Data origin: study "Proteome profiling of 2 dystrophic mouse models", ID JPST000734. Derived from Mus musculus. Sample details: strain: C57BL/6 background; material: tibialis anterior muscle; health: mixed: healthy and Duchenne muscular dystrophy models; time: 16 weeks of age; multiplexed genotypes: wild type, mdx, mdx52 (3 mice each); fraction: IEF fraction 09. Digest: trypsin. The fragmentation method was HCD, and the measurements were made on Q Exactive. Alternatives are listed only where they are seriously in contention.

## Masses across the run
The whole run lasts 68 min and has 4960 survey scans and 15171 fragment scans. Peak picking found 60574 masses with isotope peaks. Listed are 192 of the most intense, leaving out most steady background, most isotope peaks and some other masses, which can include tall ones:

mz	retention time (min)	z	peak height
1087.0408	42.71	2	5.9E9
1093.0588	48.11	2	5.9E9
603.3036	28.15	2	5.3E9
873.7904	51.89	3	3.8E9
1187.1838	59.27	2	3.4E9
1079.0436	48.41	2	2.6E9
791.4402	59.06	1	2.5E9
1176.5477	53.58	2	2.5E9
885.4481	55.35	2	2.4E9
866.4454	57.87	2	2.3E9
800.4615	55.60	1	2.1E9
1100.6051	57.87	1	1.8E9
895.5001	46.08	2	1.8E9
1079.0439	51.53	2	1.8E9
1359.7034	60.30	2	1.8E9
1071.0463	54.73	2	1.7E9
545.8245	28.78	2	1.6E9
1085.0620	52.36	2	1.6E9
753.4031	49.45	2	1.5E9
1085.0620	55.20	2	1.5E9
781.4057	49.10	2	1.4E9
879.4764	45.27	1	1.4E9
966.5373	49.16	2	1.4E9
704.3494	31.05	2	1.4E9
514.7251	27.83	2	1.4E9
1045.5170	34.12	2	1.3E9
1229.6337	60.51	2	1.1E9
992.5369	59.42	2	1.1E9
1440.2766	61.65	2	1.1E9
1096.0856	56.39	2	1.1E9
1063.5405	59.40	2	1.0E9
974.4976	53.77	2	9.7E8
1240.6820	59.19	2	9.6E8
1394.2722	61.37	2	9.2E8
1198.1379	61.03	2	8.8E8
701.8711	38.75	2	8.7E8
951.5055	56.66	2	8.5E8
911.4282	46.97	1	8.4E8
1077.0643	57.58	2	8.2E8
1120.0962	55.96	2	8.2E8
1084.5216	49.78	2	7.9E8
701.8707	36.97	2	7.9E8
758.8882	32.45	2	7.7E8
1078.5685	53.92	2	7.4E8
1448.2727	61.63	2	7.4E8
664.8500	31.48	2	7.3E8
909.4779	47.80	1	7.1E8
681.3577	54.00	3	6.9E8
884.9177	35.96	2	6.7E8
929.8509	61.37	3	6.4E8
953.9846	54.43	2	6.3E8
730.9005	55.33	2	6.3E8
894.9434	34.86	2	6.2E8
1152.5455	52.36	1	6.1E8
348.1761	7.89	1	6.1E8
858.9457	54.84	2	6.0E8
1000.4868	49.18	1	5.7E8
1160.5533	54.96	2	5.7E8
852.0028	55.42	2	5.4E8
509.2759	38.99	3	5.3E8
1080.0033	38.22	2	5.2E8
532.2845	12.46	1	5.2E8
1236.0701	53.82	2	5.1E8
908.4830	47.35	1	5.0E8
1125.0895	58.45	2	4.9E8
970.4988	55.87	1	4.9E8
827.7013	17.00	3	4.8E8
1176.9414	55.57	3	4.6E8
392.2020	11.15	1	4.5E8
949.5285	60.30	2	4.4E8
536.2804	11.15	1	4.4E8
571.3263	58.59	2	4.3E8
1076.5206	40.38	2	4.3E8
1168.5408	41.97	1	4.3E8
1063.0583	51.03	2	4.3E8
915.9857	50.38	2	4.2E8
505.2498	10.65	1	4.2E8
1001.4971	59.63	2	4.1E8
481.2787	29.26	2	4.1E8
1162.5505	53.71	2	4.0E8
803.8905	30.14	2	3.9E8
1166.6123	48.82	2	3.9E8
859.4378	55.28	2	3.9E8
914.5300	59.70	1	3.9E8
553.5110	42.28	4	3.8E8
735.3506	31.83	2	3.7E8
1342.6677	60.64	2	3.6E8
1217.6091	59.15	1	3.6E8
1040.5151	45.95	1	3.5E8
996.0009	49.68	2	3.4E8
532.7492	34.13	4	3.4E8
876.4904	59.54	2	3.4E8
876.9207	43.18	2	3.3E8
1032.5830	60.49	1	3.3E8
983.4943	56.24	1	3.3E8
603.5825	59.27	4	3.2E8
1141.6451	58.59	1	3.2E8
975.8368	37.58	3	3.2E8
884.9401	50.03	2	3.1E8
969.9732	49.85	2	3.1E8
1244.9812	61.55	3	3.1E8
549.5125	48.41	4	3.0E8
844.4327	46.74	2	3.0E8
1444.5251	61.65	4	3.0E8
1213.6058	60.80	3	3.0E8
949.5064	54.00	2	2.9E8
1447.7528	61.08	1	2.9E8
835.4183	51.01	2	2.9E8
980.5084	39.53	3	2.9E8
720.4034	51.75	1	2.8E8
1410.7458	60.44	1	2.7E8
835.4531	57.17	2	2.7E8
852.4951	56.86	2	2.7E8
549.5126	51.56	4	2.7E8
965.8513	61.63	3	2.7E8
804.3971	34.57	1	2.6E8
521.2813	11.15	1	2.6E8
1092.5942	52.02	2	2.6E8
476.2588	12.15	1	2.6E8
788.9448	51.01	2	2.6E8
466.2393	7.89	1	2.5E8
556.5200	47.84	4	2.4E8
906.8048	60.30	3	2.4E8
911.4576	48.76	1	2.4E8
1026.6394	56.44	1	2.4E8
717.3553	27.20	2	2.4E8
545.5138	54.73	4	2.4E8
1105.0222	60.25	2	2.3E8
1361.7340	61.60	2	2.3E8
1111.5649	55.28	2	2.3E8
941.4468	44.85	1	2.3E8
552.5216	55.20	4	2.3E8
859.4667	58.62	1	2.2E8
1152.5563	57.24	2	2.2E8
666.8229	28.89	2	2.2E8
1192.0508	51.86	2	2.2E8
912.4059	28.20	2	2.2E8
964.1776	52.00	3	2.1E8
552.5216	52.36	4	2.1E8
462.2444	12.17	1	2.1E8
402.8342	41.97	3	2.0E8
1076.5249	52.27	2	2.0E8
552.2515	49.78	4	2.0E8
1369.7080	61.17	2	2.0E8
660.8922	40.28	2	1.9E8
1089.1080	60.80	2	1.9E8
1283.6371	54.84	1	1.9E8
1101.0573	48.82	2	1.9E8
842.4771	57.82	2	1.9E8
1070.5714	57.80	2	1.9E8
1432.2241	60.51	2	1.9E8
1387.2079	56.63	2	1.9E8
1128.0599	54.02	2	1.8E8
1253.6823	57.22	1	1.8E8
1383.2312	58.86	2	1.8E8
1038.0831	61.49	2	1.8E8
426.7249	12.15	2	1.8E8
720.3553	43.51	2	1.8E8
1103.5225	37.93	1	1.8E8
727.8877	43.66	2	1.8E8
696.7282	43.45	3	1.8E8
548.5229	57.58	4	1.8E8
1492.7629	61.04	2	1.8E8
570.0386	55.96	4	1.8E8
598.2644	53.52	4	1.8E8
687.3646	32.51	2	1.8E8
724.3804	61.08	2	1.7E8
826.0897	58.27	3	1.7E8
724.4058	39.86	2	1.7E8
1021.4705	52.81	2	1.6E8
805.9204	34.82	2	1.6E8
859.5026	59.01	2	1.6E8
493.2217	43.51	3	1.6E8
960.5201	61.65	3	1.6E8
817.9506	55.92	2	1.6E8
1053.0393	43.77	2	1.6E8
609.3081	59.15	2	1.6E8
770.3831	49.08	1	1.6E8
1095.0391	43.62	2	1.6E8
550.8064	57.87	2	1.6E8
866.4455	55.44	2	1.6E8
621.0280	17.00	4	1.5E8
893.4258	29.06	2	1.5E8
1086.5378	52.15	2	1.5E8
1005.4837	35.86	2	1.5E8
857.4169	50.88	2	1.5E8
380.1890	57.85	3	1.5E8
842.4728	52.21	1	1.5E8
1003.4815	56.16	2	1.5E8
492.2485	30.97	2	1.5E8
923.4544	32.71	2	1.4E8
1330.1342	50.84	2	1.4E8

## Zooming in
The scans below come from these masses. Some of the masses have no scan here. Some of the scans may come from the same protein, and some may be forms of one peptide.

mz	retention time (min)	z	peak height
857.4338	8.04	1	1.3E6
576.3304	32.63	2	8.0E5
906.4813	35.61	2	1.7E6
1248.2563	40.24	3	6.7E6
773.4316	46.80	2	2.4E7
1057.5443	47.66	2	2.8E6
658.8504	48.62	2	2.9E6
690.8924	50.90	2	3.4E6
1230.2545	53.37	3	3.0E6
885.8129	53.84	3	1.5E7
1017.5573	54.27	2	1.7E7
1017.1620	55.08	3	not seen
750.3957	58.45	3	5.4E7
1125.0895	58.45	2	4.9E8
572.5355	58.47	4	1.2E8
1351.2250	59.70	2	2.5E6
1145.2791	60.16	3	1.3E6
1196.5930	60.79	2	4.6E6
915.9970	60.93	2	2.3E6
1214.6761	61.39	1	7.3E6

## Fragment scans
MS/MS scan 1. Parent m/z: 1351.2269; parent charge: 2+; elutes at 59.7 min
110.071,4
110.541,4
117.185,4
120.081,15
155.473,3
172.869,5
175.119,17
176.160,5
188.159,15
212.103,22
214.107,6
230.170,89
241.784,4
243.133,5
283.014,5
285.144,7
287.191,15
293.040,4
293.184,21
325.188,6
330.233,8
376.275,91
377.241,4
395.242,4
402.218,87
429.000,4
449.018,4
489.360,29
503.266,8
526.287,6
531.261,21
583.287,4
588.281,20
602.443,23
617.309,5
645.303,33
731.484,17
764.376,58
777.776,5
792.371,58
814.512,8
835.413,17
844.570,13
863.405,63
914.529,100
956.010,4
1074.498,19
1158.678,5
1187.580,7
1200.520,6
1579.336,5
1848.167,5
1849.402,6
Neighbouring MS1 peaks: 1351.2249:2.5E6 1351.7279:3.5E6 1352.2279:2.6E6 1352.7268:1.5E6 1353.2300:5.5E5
Matched peaks:
- y1 +K[TMT6plex], 376.275
- y2 +L, 489.360
- y3 +L, 602.443
- y4 +E, 731.484
- y5 +L, 844.570
- b1 +[TMT6plex]-G, 287.191
- b2 +D, 402.218
- b3 +E, 531.261
- b4 +G, 588.281
- b5 +G, 645.303
- b6 +F, 792.371
- b7 +A, 863.405
- b9 +PN, 1074.498
- b10 +I, 1187.580
- a3, 503.266
- a5, 617.309
- a6, 764.376
- a7, 835.413
- int. PN, 212.103
- int. LE, 243.133
- int. PNI, 325.188
- Imm-F, 120.081
- tag ion, 230.170
Match: [TMT6plex]-GDEGGFAPNILENNEALELLK[TMT6plex] - secure
Source protein: Beta-enolase (Eno3, P21550)

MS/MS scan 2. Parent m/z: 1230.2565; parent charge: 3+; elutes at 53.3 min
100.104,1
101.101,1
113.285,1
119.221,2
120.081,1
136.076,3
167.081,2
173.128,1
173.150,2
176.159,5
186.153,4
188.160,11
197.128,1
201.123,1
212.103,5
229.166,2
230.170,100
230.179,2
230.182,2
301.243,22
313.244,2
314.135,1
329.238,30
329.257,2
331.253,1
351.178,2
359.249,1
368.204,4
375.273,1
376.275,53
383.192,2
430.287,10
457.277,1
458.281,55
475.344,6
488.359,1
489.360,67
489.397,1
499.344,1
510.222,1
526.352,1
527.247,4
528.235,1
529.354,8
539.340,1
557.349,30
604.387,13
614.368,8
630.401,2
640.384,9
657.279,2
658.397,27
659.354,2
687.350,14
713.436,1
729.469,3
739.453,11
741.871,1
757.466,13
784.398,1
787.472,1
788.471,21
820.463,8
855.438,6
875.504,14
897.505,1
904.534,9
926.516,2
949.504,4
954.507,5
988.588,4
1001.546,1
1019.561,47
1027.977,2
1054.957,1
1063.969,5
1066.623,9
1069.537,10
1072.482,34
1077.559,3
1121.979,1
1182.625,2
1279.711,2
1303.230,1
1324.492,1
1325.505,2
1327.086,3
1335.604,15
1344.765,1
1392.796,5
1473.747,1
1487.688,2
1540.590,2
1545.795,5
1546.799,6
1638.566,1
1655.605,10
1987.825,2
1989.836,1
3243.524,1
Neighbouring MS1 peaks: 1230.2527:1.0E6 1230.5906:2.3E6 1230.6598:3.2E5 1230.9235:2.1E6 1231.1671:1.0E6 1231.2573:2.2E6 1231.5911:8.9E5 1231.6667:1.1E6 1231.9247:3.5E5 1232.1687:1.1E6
Matched peaks:
- y1 +K[TMT6plex], 376.275
- y2 +I, 489.360
- y3 +D, 604.387
- y5 +SE, 820.463
- y6 +E, 949.504
- y8 +GA, 1077.559
- y11 +SC[Carbamidomethyl]Y, 1487.688
- y16^2, 1072.482
- y21^2, 1335.604
- b1 +[TMT6plex]-V, 329.238
- b2 +E, 458.281
- b3 +V, 557.349
- b4 +T, 658.397
- b5 +V, 757.466
- b6 +F, 904.534
- b7 +D, 1019.561
- b12, 1545.795
- y1-NH3, 359.249
- y16-NH3^2, 1063.969
- y21-NH3^2, 1327.086
- b3-H2O, 539.340
- b4-H2O, 640.384
- b5-H2O, 739.453
- b7-H2O, 1001.546
- a1, 301.243
- a2, 430.287
- a3, 529.354
- a4, 630.401
- a5, 729.469
- int. VT-CO, 173.128
- int. VT, 201.123
- int. PN, 212.103
- int. PNR, 368.204
- int. PNSLD, 527.247
- int. PNRC[Carbamidomethyl], 528.235
- int. PNRC[Carbamidomethyl]E, 657.279
- Imm-F, 120.081
- Imm-Y, 136.076
- tag ion, 230.170
- b12 iso1, 1546.799
Match: [TMT6plex]-VEVTVFDPNSLDPNRC[Carbamidomethyl]ESC[Carbamidomethyl]YGAESEDIK[TMT6plex] - secure
Source protein: Endoplasmic reticulum-Golgi intermediate compartment protein 3 (Ergic3, Q9CQE7)

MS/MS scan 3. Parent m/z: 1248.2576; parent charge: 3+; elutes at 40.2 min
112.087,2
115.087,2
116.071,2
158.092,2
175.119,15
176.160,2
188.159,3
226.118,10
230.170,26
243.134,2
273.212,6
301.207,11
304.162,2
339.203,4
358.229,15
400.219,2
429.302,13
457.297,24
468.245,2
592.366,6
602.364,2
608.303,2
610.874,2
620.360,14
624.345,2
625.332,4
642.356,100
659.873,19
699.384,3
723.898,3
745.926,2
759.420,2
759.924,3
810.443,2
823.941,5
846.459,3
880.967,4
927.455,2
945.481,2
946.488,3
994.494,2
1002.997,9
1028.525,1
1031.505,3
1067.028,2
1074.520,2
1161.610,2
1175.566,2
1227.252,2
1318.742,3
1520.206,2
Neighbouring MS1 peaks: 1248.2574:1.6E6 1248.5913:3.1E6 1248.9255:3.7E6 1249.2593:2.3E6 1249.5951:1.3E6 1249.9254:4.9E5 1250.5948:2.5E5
Matched peaks:
- y1 +R, 175.119
- y2 +E, 304.162
- y5 +PQL, 642.356
- b1 +[TMT6plex]-A, 301.207
- b2 +G, 358.229
- b3 +V, 457.297
- b4 +Y, 620.360
- b6 +PE, 846.459
- b7^2 +K[TMT6plex], 602.364
- b8 +D, 1318.742
- b8^2, 659.873
- b9^2 +Q, 723.898
- b10^2 +A, 759.420
- b11^2 +E, 823.941
- b12^2 +N, 880.967
- b13^2 +E, 945.481
- b14^2 +D, 1002.997
- b15^2 +G, 1031.505
- b16^2 +A, 1067.028
- y1-NH3, 158.092
- y3-NH3, 400.219
- y5-H2O, 624.345
- y5-NH3, 625.332
- y8-CH4SO, 927.455
- y9-CH4SO, 1074.520
- y10-CH4SO, 1175.566
- b14-NH3^2, 994.494
- a1, 273.212
- a3, 429.302
- a4, 592.366
- int. PQ, 226.118
- int. LE, 243.134
- int. PQL, 339.203
- int. PQLE, 468.245
- int. PEK[TMT6plex]D, 699.384
- Imm-R-NH3, 112.087
- tag ion, 230.170
- b10^2 iso1, 759.924
Match: [TMT6plex]-AGVYPEK[TMT6plex]DQAENEDGAQENTFSM[Oxidation]DPQLER - secure
Source protein: Dynamin-2 (Dnm2, P39054)

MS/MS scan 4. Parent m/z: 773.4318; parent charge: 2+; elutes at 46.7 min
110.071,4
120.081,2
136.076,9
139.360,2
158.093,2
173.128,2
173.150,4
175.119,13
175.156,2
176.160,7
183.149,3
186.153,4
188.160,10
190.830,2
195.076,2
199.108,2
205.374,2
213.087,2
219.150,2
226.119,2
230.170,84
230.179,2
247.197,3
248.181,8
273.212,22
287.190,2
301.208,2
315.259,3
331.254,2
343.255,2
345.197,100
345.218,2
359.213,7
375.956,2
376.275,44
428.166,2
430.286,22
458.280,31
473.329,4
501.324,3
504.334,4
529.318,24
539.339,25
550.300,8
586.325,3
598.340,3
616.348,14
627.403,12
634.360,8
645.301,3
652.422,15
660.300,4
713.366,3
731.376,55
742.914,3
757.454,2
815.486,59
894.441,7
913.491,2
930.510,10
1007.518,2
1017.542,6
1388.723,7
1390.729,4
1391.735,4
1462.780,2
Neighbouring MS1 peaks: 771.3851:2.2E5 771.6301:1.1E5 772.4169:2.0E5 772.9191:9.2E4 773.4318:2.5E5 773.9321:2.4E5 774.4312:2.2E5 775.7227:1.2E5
Matched peaks:
- y1 +K[TMT6plex], 376.275
- y2 +Y, 539.339
- y3 +L, 652.422
- y4 +Y, 815.486
- y5 +D, 930.510
- y6 +S, 1017.542
- b1 +[TMT6plex]-D, 345.197
- b2 +I, 458.280
- b3 +A, 529.318
- b4 +S, 616.348
- b5 +D, 731.376
- b6 +Y, 894.441
- b7 +L, 1007.518
- y5-NH3, 913.491
- b4-H2O, 598.340
- b5-H2O, 713.366
- a2, 430.286
- a3, 501.324
- Imm-Y, 136.076
- tag ion, 230.170
Match: [TMT6plex]-DIASDYLYK[TMT6plex] - secure
Source protein: Nebulin (Neb, A0A571BF58)

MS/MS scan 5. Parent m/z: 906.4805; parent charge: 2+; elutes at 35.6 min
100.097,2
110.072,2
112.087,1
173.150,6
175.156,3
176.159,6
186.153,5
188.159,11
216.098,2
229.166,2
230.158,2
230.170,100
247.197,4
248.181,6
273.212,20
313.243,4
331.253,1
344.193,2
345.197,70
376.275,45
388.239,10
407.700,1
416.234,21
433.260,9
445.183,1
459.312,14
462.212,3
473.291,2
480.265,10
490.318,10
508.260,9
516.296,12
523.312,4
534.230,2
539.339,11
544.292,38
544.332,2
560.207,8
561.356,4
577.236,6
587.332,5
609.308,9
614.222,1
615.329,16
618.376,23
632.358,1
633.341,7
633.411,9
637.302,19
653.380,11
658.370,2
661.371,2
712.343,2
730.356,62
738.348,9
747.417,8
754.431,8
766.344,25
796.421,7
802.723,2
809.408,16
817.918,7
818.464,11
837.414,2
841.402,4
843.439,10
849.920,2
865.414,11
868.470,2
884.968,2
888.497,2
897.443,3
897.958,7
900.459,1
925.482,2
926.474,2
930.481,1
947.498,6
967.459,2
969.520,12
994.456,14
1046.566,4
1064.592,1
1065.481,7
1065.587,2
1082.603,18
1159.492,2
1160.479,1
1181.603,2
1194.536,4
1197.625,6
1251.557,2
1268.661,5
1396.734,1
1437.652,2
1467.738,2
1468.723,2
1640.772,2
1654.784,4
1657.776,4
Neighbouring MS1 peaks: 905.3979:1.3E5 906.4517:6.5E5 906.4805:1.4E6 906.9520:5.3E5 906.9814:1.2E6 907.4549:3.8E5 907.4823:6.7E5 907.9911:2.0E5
Matched peaks:
- y1 +K[TMT6plex], 376.275
- y2 +Y, 539.339
- y3 +N, 653.380
- y4 +T, 754.431
- y5 +N, 868.470
- y6 +T, 969.520
- y7 +I, 1082.603
- y8 +N[Deamidated], 1197.625
- y9 +A, 1268.661
- y10 +Q, 1396.734
- b1 +[TMT6plex]-D, 345.197
- b2 +A, 416.234
- b3 +Q, 544.292
- b4 +A, 615.329
- b5 +N[Deamidated], 730.356
- b6 +I, 843.439
- y7-H2O, 1064.592
- b5-H2O, 712.343
- b7-H2O, 926.474
- a2, 388.239
- a3, 516.296
- a4, 587.332
- precursor-NH3^2, 897.958
- int. TN, 216.098
- tag ion, 230.170
Match: [TMT6plex]-DAQAN[Deamidated]ITNTNYK[TMT6plex] - secure
Source protein: Nebulin (Neb, A0A571BF58)

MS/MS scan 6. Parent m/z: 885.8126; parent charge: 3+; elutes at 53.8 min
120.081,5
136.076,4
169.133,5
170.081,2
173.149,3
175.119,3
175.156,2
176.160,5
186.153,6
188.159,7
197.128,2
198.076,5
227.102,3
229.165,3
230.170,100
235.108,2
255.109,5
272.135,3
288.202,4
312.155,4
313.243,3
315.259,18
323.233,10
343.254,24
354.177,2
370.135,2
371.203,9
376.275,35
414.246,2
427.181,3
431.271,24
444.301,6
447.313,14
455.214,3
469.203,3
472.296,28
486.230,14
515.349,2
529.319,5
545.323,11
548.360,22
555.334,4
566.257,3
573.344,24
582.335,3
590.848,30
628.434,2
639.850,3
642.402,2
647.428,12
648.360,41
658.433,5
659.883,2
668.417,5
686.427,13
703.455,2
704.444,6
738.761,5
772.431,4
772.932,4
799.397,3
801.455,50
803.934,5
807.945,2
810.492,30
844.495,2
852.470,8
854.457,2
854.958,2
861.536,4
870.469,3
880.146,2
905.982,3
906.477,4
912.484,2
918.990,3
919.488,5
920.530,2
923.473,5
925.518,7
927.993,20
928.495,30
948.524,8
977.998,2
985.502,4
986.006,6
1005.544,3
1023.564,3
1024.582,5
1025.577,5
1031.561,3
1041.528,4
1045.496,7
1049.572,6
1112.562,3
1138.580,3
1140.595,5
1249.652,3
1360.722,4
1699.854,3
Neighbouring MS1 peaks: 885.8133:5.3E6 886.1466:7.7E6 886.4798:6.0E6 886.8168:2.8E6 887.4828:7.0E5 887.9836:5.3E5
Matched peaks:
- y1 +K[TMT6plex], 376.275
- y2 +A, 447.313
- y3 +T, 548.360
- y4 +V, 647.428
- y5 +Y, 810.492
- y6 +D, 925.518
- y7 +V, 1024.582
- y8^2 +R, 590.848
- y9^2 +D, 648.360
- y12^2 +PVD, 803.934
- y13^2 +T, 854.457
- y14^2 +F, 927.993
- y15^2 +N[Deamidated], 985.502
- b1 +[TMT6plex]-I, 343.254
- b2 +E, 472.296
- b3 +T, 573.344
- b4 +L, 686.427
- b5 +N[Deamidated], 801.455
- b6 +F, 948.524
- b7 +T, 1049.572
- b10 +PVD, 1360.722
- b14^2, 923.473
- y8-NH3^2, 582.335
- y9-NH3^2, 639.850
- y14-H2O^2, 918.990
- y14-NH3^2, 919.488
- b3-H2O, 555.334
- b4-H2O, 668.417
- b7-H2O, 1031.561
- a1, 315.259
- a2, 444.301
- a4, 658.433
- a6, 920.530
- precursor-NH3^3, 880.146
- int. PV-CO, 169.133
- int. PV, 197.128
- int. DR, 272.135
- int. PVD, 312.155
- int. DRV, 371.203
- int. PVDD, 427.181
- int. VDDR, 486.230
- Imm-F, 120.081
- Imm-Y, 136.076
- tag ion, 230.170
- y13^2 iso1, 854.958
- y14^2 iso1, 928.495
- y15^2 iso1, 986.006
- y7 iso1, 1025.577
Match: [TMT6plex]-IETLN[Deamidated]FTPVDDRVDYVTAK[TMT6plex] - secure
Source protein: Nebulin (Neb, A0A571BF58)

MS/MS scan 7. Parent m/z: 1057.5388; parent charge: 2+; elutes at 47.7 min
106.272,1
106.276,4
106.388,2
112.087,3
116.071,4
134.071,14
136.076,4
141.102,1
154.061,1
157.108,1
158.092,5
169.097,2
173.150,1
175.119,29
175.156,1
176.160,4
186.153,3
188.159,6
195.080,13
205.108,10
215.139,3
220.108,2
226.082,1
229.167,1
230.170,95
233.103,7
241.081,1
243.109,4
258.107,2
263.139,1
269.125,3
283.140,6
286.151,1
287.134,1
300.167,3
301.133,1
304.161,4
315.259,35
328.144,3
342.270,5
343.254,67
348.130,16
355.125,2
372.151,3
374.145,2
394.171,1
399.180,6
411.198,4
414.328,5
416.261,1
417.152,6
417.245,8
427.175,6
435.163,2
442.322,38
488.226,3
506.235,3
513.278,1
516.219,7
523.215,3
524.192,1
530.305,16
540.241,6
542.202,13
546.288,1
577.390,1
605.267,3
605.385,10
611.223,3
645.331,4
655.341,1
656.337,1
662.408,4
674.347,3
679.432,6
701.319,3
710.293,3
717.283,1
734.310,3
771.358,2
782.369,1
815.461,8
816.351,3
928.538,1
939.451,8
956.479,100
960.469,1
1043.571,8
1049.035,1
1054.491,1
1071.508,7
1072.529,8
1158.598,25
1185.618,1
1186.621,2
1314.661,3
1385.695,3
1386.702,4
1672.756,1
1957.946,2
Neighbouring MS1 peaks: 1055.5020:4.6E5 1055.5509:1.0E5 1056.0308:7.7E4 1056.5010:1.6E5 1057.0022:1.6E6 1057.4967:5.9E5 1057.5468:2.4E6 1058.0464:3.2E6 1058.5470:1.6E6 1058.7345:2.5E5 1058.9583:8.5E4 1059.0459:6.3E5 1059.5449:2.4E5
Matched peaks:
- y1 +R, 175.119
- y2 +E, 304.161
- y3 +I, 417.245
- y4 +E, 546.288
- y5 +Q, 674.347
- y8 +PAN, 956.479
- y9 +D, 1071.508
- y14, 1672.756
- b1 +[TMT6plex]-I, 343.254
- b2 +V, 442.322
- b3 +Y, 605.385
- b4 +G, 662.408
- b5 +H[Oxidation], 815.461
- b6 +L, 928.538
- b7 +D, 1043.571
- b8 +D, 1158.598
- y1-H2O, 157.108
- y1-NH3, 158.092
- y2-H2O, 286.151
- y2-NH3, 287.134
- y5-H2O, 656.337
- y6-NH3, 771.358
- y8-NH3, 939.451
- a1, 315.259
- a2, 414.328
- a3, 577.390
- precursor-NH3^2, 1049.035
- int. PA-CO, 141.102
- int. PA, 169.097
- int. NQ, 243.109
- int. QE, 258.107
- int. VY, 263.139
- int. PAN, 283.140
- int. NQE, 372.151
- int. YGH[Oxidation], 374.145
- int. PANQ, 411.198
- int. PANQE, 540.241
- Imm-R-NH3, 112.087
- Imm-Y, 136.076
- tag ion, 230.170
Match: [TMT6plex]-IVYGH[Oxidation]LDDPANQEIER - probable
Source protein: Aconitate hydratase, mitochondrial (Aco2, Q99KI0)

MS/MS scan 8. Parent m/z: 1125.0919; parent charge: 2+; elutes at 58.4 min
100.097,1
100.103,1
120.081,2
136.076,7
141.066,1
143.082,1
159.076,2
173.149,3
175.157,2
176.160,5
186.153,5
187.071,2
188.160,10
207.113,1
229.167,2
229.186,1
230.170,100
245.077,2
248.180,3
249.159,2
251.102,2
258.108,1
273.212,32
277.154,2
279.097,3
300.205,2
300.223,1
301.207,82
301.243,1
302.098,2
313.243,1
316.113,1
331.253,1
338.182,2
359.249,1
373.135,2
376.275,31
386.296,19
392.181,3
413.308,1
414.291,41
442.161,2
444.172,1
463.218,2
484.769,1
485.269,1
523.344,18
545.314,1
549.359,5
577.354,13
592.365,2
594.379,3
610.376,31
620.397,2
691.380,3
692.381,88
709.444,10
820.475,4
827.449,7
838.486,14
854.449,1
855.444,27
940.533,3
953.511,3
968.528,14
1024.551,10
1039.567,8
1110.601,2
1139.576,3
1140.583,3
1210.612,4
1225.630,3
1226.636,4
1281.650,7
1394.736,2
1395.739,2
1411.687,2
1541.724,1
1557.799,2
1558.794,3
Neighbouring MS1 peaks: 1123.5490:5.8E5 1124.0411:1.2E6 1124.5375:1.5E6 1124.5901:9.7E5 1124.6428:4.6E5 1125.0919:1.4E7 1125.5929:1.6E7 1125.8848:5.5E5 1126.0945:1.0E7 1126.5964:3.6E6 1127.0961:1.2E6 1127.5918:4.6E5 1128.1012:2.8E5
Matched peaks:
- y1 +K[TMT6plex], 376.275
- y2 +F, 523.344
- y3 +S, 610.376
- y4 +V, 709.444
- y5 +E, 838.486
- y6 +D, 953.511
- y7 +A, 1024.551
- y8 +D, 1139.576
- y9 +A, 1210.612
- y10 +A, 1281.650
- y11 +I, 1394.736
- y12 +Y, 1557.799
- b1 +[TMT6plex]-A, 301.207
- b2 +I, 414.291
- b3 +Y, 577.354
- b4 +D, 692.381
- b5 +Y, 855.444
- b6 +I, 968.528
- b7 +A, 1039.567
- b8 +A, 1110.601
- b9 +D, 1225.630
- b11 +AD, 1411.687
- y1-NH3, 359.249
- y3-H2O, 592.365
- y5-H2O, 820.475
- a1, 273.212
- a2, 386.296
- a3, 549.359
- a5, 827.449
- a6, 940.533
- int. AA, 143.082
- int. AD-CO, 159.076
- int. AD, 187.071
- int. DE, 245.077
- int. IY-CO, 249.159
- int. YD-CO, 251.102
- int. AAD, 258.108
- int. IY, 277.154
- int. YD, 279.097
- int. DAD, 302.098
- int. ADE, 316.113
- int. ADAD, 373.135
- int. IYD, 392.181
- int. YDY, 442.161
- int. DYIA, 463.218
- Imm-F, 120.081
- Imm-Y, 136.076
- tag ion, 230.170
- y8 iso1, 1140.583
- b9 iso1, 1226.636
- y11 iso1, 1395.739
- y12 iso1, 1558.794
Match: [TMT6plex]-AIYDYIAADADEVSFK[TMT6plex] - secure
Source protein: Nebulin (Neb, A0A571BF58)

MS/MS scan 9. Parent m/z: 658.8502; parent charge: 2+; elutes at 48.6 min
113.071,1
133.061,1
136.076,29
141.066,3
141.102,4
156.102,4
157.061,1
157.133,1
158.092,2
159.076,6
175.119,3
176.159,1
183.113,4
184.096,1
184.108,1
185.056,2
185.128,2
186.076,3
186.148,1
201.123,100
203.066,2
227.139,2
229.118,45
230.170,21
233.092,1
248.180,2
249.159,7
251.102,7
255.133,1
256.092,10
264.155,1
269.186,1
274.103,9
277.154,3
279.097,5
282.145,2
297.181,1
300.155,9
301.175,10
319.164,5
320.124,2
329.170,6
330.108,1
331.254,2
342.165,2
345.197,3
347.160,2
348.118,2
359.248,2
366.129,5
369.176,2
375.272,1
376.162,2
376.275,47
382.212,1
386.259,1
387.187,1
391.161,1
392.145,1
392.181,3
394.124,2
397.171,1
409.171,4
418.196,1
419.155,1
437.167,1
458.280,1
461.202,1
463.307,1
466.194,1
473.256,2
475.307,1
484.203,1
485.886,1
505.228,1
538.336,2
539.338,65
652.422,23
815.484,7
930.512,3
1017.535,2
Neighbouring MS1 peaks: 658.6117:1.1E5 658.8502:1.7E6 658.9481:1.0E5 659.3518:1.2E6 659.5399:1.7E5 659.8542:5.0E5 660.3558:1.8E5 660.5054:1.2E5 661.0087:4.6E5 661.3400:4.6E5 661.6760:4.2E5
Compared with scan 4, the neutral mass is about 229.16 Da lighter. Recurring here: scan 4's y1, y2, y3, y4, y5 and y6. Shifted by that mass: scan 4's b2 to 229.118, b3 to 300.155, b4 to 387.187.
Matched peaks:
- y1 +K[TMT6plex], 376.275
- y2 +Y, 539.338
- y3 +L, 652.422
- y4 +Y, 815.484
- y5 +D, 930.512
- y6 +S, 1017.535
- b2 +DI, 229.118
- b3 +A, 300.155
- b4 +S, 387.187
- y1-NH3, 359.248
- b3-H2O, 282.145
- b4-H2O, 369.176
- b5-H2O, 484.203
- a2, 201.123
- int. AS-H2O, 141.066
- int. IA-CO, 157.133
- int. AS, 159.076
- int. SD-H2O, 185.056
- int. IA, 185.128
- int. SD, 203.066
- int. YL-CO, 249.159
- int. DY-CO, 251.102
- int. ASD-H2O, 256.092
- int. ASD, 274.103
- int. YL, 277.154
- int. DY, 279.097
- int. SDY-H2O, 348.118
- int. SDY, 366.129
- int. DYL, 392.181
- int. ASDY, 437.167
- Imm-Y, 136.076
- tag ion, 230.170
Match: DIASDYLYK[TMT6plex] - secure
Source protein: Nebulin (Neb, A0A571BF58)

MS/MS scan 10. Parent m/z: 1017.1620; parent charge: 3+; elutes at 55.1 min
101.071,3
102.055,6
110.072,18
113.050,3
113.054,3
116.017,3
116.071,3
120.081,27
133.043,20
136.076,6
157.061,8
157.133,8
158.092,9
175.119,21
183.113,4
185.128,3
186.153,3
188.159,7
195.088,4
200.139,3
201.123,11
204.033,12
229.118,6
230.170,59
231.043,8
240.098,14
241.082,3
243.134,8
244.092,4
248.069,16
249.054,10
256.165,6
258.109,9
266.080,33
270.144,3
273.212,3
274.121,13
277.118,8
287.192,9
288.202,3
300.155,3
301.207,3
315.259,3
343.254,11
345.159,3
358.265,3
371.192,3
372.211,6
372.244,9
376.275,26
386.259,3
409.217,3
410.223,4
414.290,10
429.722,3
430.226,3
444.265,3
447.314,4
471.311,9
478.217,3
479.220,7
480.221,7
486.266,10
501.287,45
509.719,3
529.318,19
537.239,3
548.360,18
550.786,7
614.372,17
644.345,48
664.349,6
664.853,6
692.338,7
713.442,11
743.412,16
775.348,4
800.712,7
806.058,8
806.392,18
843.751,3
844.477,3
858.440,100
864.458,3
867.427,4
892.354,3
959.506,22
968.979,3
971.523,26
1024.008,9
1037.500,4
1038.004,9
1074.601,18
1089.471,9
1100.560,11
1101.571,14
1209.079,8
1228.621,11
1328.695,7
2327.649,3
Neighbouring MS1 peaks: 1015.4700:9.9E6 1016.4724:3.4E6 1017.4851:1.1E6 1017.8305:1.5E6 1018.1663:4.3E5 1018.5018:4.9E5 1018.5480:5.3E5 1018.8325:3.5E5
Matched peaks:
- y2 +C[Carbamidomethyl]S, 266.080
- b1 +[TMT6plex]-L, 343.254
- b2 +A, 414.290
- b3 +D, 529.318
- b4 +D, 644.345
- b5 +V, 743.412
- b6 +D, 858.440
- b7 +L, 971.523
- b8 +E, 1100.560
- b9 +Q, 1228.621
- b16^2, 968.979
- b17^2 +H, 1037.500
- y2-H2O, 248.069
- a1, 315.259
- int. GAD, 244.092
- int. LAA, 256.165
- int. ADL, 300.155
- int. ALC[Carbamidomethyl], 345.159
- int. LEQ, 371.192
- Imm-Q, 101.071
- Imm-E, 102.055
- Imm-H, 110.072
- Imm-C(cam), 133.043
- tag ion, 230.170
- b17^2 iso1, 1038.004
- b8 iso1, 1101.571
Match: [TMT6plex]-LADDVDLEQVANETHGHVGADLAALC[Carbamidomethyl]S - probable
Source protein: Transitional endoplasmic reticulum ATPase (Vcp, Q01853)

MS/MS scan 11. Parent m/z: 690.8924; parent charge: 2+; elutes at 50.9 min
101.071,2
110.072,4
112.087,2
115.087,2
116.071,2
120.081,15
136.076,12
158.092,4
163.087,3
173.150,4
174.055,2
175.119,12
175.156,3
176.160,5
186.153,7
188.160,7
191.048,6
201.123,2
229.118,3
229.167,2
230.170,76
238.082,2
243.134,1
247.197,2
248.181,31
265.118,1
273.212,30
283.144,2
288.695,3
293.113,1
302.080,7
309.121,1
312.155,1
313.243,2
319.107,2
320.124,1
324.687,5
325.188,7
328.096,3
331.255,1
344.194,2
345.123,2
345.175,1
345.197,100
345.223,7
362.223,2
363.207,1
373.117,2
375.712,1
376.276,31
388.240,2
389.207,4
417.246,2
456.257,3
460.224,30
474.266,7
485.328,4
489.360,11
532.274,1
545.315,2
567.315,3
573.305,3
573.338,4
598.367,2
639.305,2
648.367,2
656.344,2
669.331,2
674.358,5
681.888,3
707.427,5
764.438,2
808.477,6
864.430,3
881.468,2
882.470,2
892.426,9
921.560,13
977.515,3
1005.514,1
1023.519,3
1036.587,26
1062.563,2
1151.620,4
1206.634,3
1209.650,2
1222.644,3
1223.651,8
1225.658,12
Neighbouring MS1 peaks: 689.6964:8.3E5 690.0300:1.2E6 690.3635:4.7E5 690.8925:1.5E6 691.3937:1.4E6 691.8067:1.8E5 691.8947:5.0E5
Matched peaks:
- y1 +K[TMT6plex], 376.276
- y2 +L, 489.360
- y3 +W[Dioxidation], 707.427
- y4 +T, 808.477
- y5 +L, 921.560
- y6 +D, 1036.587
- b1 +[TMT6plex]-D, 345.197
- b2 +D, 460.224
- b3 +L, 573.305
- b4 +T, 674.358
- b5 +W[Dioxidation], 892.426
- b6 +L, 1005.514
- b4-H2O, 656.344
- a3, 545.315
- a5, 864.430
- a6, 977.515
- precursor-H2O^2, 681.888
- tag ion, 230.170
Match: [TMT6plex]-DDLTW[Dioxidation]LK[TMT6plex] - probable
Source protein: Nebulin (Neb, A0A571BF58)

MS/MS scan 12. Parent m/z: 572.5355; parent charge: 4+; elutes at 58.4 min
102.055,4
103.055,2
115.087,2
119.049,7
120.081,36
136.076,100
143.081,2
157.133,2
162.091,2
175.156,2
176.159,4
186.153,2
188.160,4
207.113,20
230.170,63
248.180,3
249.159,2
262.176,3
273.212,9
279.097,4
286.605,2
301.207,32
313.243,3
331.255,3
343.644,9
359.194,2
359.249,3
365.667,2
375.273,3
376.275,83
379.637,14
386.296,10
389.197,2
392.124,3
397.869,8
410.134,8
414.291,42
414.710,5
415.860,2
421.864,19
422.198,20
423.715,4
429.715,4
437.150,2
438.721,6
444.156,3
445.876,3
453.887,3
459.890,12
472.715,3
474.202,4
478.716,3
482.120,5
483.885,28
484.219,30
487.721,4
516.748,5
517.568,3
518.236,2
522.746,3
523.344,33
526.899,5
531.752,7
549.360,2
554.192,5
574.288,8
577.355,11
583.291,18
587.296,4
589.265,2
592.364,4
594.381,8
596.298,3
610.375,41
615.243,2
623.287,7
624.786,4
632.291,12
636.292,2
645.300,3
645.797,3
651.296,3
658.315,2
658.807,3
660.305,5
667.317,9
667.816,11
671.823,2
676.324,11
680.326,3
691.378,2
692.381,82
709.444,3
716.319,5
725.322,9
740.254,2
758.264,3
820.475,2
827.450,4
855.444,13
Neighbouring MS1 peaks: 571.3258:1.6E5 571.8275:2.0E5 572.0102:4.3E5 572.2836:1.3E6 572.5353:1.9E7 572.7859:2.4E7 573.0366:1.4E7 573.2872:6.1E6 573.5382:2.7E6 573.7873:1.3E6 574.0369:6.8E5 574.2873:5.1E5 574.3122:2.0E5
Compared with scan 8, this peptide measures about 37.94 Da heavier. Shared peaks include scan 8's b2, b3, b4, b5, y1, y2, y3 and y4.
Matched peaks:
- y1 +K[TMT6plex], 376.275
- y2 +F, 523.344
- y2^2, 262.176
- y3 +S, 610.375
- y4 +V, 709.444
- y5^2 +E[Cation:Ca], 438.721
- y7^2 +AD, 531.752
- y8^2 +D, 589.265
- y9^2 +A, 624.786
- y10^2 +A, 660.305
- b1 +[TMT6plex]-A, 301.207
- b2 +I, 414.291
- b3 +Y, 577.355
- b4 +D, 692.381
- b5 +Y, 855.444
- y1-NH3, 359.249
- y3-H2O, 592.364
- y5-H2O^2, 429.715
- y6-NH3^2, 487.721
- y7-H2O^2, 522.746
- y10-H2O^2, 651.296
- a1, 273.212
- a2, 386.296
- a3, 549.360
- a5, 827.450
- int. AA-CO, 115.087
- int. AA, 143.081
- int. YD, 279.097
- Imm-F, 120.081
- Imm-Y, 136.076
- tag ion, 230.170
Match: [TMT6plex]-AIYDYIAADADEVSFK[TMT6plex] with a calcium ion in place of two protons (+37.947 Da); the site is not settled - probable
Source protein: Nebulin (Neb, A0A571BF58)

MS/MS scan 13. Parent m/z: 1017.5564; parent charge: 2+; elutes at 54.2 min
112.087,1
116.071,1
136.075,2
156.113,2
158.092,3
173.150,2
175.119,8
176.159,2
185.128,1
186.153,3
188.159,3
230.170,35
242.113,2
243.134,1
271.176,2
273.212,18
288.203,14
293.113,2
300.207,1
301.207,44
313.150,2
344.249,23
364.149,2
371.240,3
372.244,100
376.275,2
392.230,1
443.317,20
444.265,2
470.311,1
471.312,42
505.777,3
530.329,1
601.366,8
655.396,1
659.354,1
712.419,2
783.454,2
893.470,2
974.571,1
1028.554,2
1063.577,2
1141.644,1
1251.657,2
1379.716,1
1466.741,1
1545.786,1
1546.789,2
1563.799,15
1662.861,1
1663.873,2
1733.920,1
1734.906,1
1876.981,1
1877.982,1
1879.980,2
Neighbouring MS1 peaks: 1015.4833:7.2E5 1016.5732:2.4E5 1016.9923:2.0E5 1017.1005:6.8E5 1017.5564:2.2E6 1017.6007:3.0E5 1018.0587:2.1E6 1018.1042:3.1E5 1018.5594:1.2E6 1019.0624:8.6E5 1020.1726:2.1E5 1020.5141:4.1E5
Matched peaks:
- y1 +R, 175.119
- y2 +L, 288.203
- y4 +LE, 530.329
- y5 +A, 601.366
- y7 +YE, 893.470
- y9 +GI, 1063.577
- y11 +ST, 1251.657
- y13 +GA, 1379.716
- y14 +S, 1466.741
- y15 +P, 1563.799
- y16 +V, 1662.861
- b1 +[TMT6plex]-A, 301.207
- b2 +A, 372.244
- b3 +V, 471.312
- b5 +PS, 655.396
- b6 +G, 712.419
- b7 +A, 783.454
- b10 +STG, 1028.554
- b11 +I, 1141.644
- y1-NH3, 158.092
- y2-NH3, 271.176
- y15-H2O, 1545.786
- a1, 273.212
- a2, 344.249
- a3, 443.317
- int. AL, 185.128
- int. PSG, 242.113
- int. LE, 243.134
- int. YE, 293.113
- int. PSGA, 313.150
- int. YEA, 364.149
- Imm-R-NH3, 112.087
- Imm-Y, 136.075
- tag ion, 230.170
- y15-H2O iso1, 1546.789
- y16 iso1, 1663.873
Match: [TMT6plex]-AAVPSGASTGIYEALELR - secure
Source protein: Beta-enolase (Eno3, P21550) (or a close relative)

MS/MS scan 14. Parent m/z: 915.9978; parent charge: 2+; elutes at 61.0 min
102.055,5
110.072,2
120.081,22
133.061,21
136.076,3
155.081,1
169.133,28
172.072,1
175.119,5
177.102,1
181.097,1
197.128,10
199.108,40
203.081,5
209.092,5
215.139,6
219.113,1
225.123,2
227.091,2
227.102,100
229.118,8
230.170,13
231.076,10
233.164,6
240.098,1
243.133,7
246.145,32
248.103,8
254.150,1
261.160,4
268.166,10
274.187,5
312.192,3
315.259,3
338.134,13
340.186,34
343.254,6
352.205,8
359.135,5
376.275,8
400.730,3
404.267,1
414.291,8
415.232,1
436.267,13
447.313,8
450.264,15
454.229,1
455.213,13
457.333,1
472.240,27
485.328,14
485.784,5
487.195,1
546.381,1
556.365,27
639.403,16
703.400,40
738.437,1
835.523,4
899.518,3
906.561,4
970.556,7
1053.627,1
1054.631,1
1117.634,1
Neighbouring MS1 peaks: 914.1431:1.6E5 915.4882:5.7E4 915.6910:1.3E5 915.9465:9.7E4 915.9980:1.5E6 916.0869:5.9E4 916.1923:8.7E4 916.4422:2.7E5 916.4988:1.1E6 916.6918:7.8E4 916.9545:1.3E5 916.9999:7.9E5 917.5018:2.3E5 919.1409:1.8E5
Matched peaks:
- y1 +N, 133.061
- y2 +L, 246.145
- y4 +PE, 472.240
- b1 +[TMT6plex]-L, 343.254
- b2 +A, 414.291
- b3 +A, 485.328
- b4 +A, 556.365
- b5 +M[Oxidation], 703.400
- b7 +PV, 899.518
- b8 +A, 970.556
- b9 +F, 1117.634
- y2-NH3, 229.118
- y4-H2O, 454.229
- y4-NH3, 455.213
- b5-CH4SO, 639.403
- b7-CH4SO, 835.523
- b8-CH4SO, 906.561
- b9-CH4SO, 1053.627
- a1, 315.259
- a3, 457.333
- int. PVA, 268.166
- int. LEP, 340.186
- int. PVAF, 415.232
- Imm-E, 102.055
- Imm-F, 120.081
- tag ion, 230.170
- b9-CH4SO iso1, 1054.631
Match: [TMT6plex]-LAAAM[Oxidation]PVAFLEPELN - secure
Source protein: Ryanodine receptor 1 (Ryr1, E9PZQ0)

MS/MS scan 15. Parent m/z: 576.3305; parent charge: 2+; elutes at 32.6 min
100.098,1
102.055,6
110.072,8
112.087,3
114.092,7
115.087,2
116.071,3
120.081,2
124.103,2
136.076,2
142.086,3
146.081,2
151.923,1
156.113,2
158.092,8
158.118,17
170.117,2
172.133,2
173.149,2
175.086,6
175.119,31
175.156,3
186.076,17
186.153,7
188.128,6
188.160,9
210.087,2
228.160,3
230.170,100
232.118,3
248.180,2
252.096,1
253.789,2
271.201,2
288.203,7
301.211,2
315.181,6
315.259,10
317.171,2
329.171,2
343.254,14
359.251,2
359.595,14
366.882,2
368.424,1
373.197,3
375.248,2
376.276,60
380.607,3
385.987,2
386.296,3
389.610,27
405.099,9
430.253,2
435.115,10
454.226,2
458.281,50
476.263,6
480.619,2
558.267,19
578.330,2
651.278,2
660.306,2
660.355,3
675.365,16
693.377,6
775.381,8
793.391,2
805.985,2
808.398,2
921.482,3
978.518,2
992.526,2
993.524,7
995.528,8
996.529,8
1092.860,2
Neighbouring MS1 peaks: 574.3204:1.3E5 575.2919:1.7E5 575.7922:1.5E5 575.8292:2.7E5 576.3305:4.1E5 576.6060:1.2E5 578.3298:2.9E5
Matched peaks: none made
Match: none found

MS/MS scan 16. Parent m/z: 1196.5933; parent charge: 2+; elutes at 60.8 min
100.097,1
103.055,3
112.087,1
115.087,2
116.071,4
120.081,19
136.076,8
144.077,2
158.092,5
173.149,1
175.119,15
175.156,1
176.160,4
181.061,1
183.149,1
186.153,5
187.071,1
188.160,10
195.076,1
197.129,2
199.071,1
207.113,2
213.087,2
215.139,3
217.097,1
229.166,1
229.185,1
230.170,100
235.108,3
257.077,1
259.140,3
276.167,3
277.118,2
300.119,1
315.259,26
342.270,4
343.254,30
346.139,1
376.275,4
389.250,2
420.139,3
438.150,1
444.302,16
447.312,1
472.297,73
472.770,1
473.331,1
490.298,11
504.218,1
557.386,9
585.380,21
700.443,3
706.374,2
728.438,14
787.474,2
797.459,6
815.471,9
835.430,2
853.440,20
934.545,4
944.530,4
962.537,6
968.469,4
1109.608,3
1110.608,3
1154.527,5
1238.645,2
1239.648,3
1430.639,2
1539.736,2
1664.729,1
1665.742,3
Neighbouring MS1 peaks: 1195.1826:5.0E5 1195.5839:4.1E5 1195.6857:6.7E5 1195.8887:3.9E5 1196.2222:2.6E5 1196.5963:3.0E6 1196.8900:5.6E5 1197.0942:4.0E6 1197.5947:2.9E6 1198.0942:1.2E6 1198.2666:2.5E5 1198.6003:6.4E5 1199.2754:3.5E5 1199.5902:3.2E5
Matched peaks:
- y1 +R, 175.119
- y2 +T, 276.167
- y3 +L, 389.250
- y4 +T, 490.298
- y6 +SE, 706.374
- y7 +F, 853.440
- y8 +D, 968.469
- y10 +GE, 1154.527
- y12 +FE, 1430.639
- y14 +SF, 1664.729
- b1 +[TMT6plex]-I, 343.254
- b2 +E, 472.297
- b3 +I, 585.380
- b4 +E[Methyl], 728.438
- b5 +S, 815.471
- b6 +F, 962.537
- b7 +F, 1109.608
- b8 +E, 1238.645
- b11 +GED, 1539.736
- y1-NH3, 158.092
- y2-NH3, 259.140
- y7-H2O, 835.430
- b5-H2O, 797.459
- b6-H2O, 944.530
- a1, 315.259
- a2, 444.302
- a3, 557.386
- a4, 700.443
- a5, 787.474
- a6, 934.545
- int. EG, 187.071
- int. TL-H2O, 197.129
- int. SF-CO, 207.113
- int. TL, 215.139
- int. SF-H2O, 217.097
- int. SF, 235.108
- int. FE, 277.118
- Imm-R-NH3, 112.087
- Imm-F, 120.081
- tag ion, 230.170
- b7 iso1, 1110.608
- b8 iso1, 1239.648
Match: [TMT6plex]-IEIE[Methyl]SFFEGEDFSETLTR - probable
Source protein: Endoplasmic reticulum chaperone BiP (Hspa5, P20029)

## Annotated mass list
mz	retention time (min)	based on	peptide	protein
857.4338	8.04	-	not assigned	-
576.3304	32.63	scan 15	not assigned	-
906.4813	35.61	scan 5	[TMT6plex]-DAQAN[Deamidated]ITNTNYK[TMT6plex]	Neb
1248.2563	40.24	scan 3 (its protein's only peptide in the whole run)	[TMT6plex]-AGVYPEK[TMT6plex]DQAENEDGAQENTFSM[Oxidation]DPQLER	Dnm2 (rests on one peptide)
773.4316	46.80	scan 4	[TMT6plex]-DIASDYLYK[TMT6plex]	Neb
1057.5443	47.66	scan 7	[TMT6plex]-IVYGH[Oxidation]LDDPANQEIER	Aco2
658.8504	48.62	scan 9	DIASDYLYK[TMT6plex]	Neb
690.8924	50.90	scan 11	[TMT6plex]-DDLTW[Dioxidation]LK[TMT6plex]	Neb
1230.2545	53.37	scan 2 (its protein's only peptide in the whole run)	[TMT6plex]-VEVTVFDPNSLDPNRC[Carbamidomethyl]ESC[Carbamidomethyl]YGAESEDIK[TMT6plex]	Ergic3 (rests on one peptide)
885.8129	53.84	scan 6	[TMT6plex]-IETLN[Deamidated]FTPVDDRVDYVTAK[TMT6plex]	Neb
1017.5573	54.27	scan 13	[TMT6plex]-AAVPSGASTGIYEALELR	Eno3 (or a close relative)
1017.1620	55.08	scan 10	[TMT6plex]-LADDVDLEQVANETHGHVGADLAALC[Carbamidomethyl]S	Vcp
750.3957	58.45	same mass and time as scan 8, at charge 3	[TMT6plex]-AIYDYIAADADEVSFK[TMT6plex]	Neb
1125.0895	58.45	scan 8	[TMT6plex]-AIYDYIAADADEVSFK[TMT6plex]	Neb
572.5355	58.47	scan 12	[TMT6plex]-AIYDYIAADADEVSFK[TMT6plex] + a calcium ion in place of two protons (+37.947 Da) (site open)	Neb
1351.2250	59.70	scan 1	[TMT6plex]-GDEGGFAPNILENNEALELLK[TMT6plex]	Eno3
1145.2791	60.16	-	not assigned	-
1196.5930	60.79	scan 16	[TMT6plex]-IEIE[Methyl]SFFEGEDFSETLTR	Hspa5
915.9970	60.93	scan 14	[TMT6plex]-LAAAM[Oxidation]PVAFLEPELN	Ryr1
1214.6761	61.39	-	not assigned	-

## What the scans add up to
- Scans 1 and 13: 2 peptides of Beta-enolase (Eno3, P21550). These scans cover residues 33-50 and 208-228 of its 434 residues. 1 of the peptides could also come from a close relative.
- Scans 4, 5, 6, 8, 9, 11 and 12: 5 peptides of Nebulin (Neb, A0A571BF58). These scans cover residues 2122-2133, 4483-4491, 4875-4893, 5570-5576 and 7471-7486 of its 7523 residues.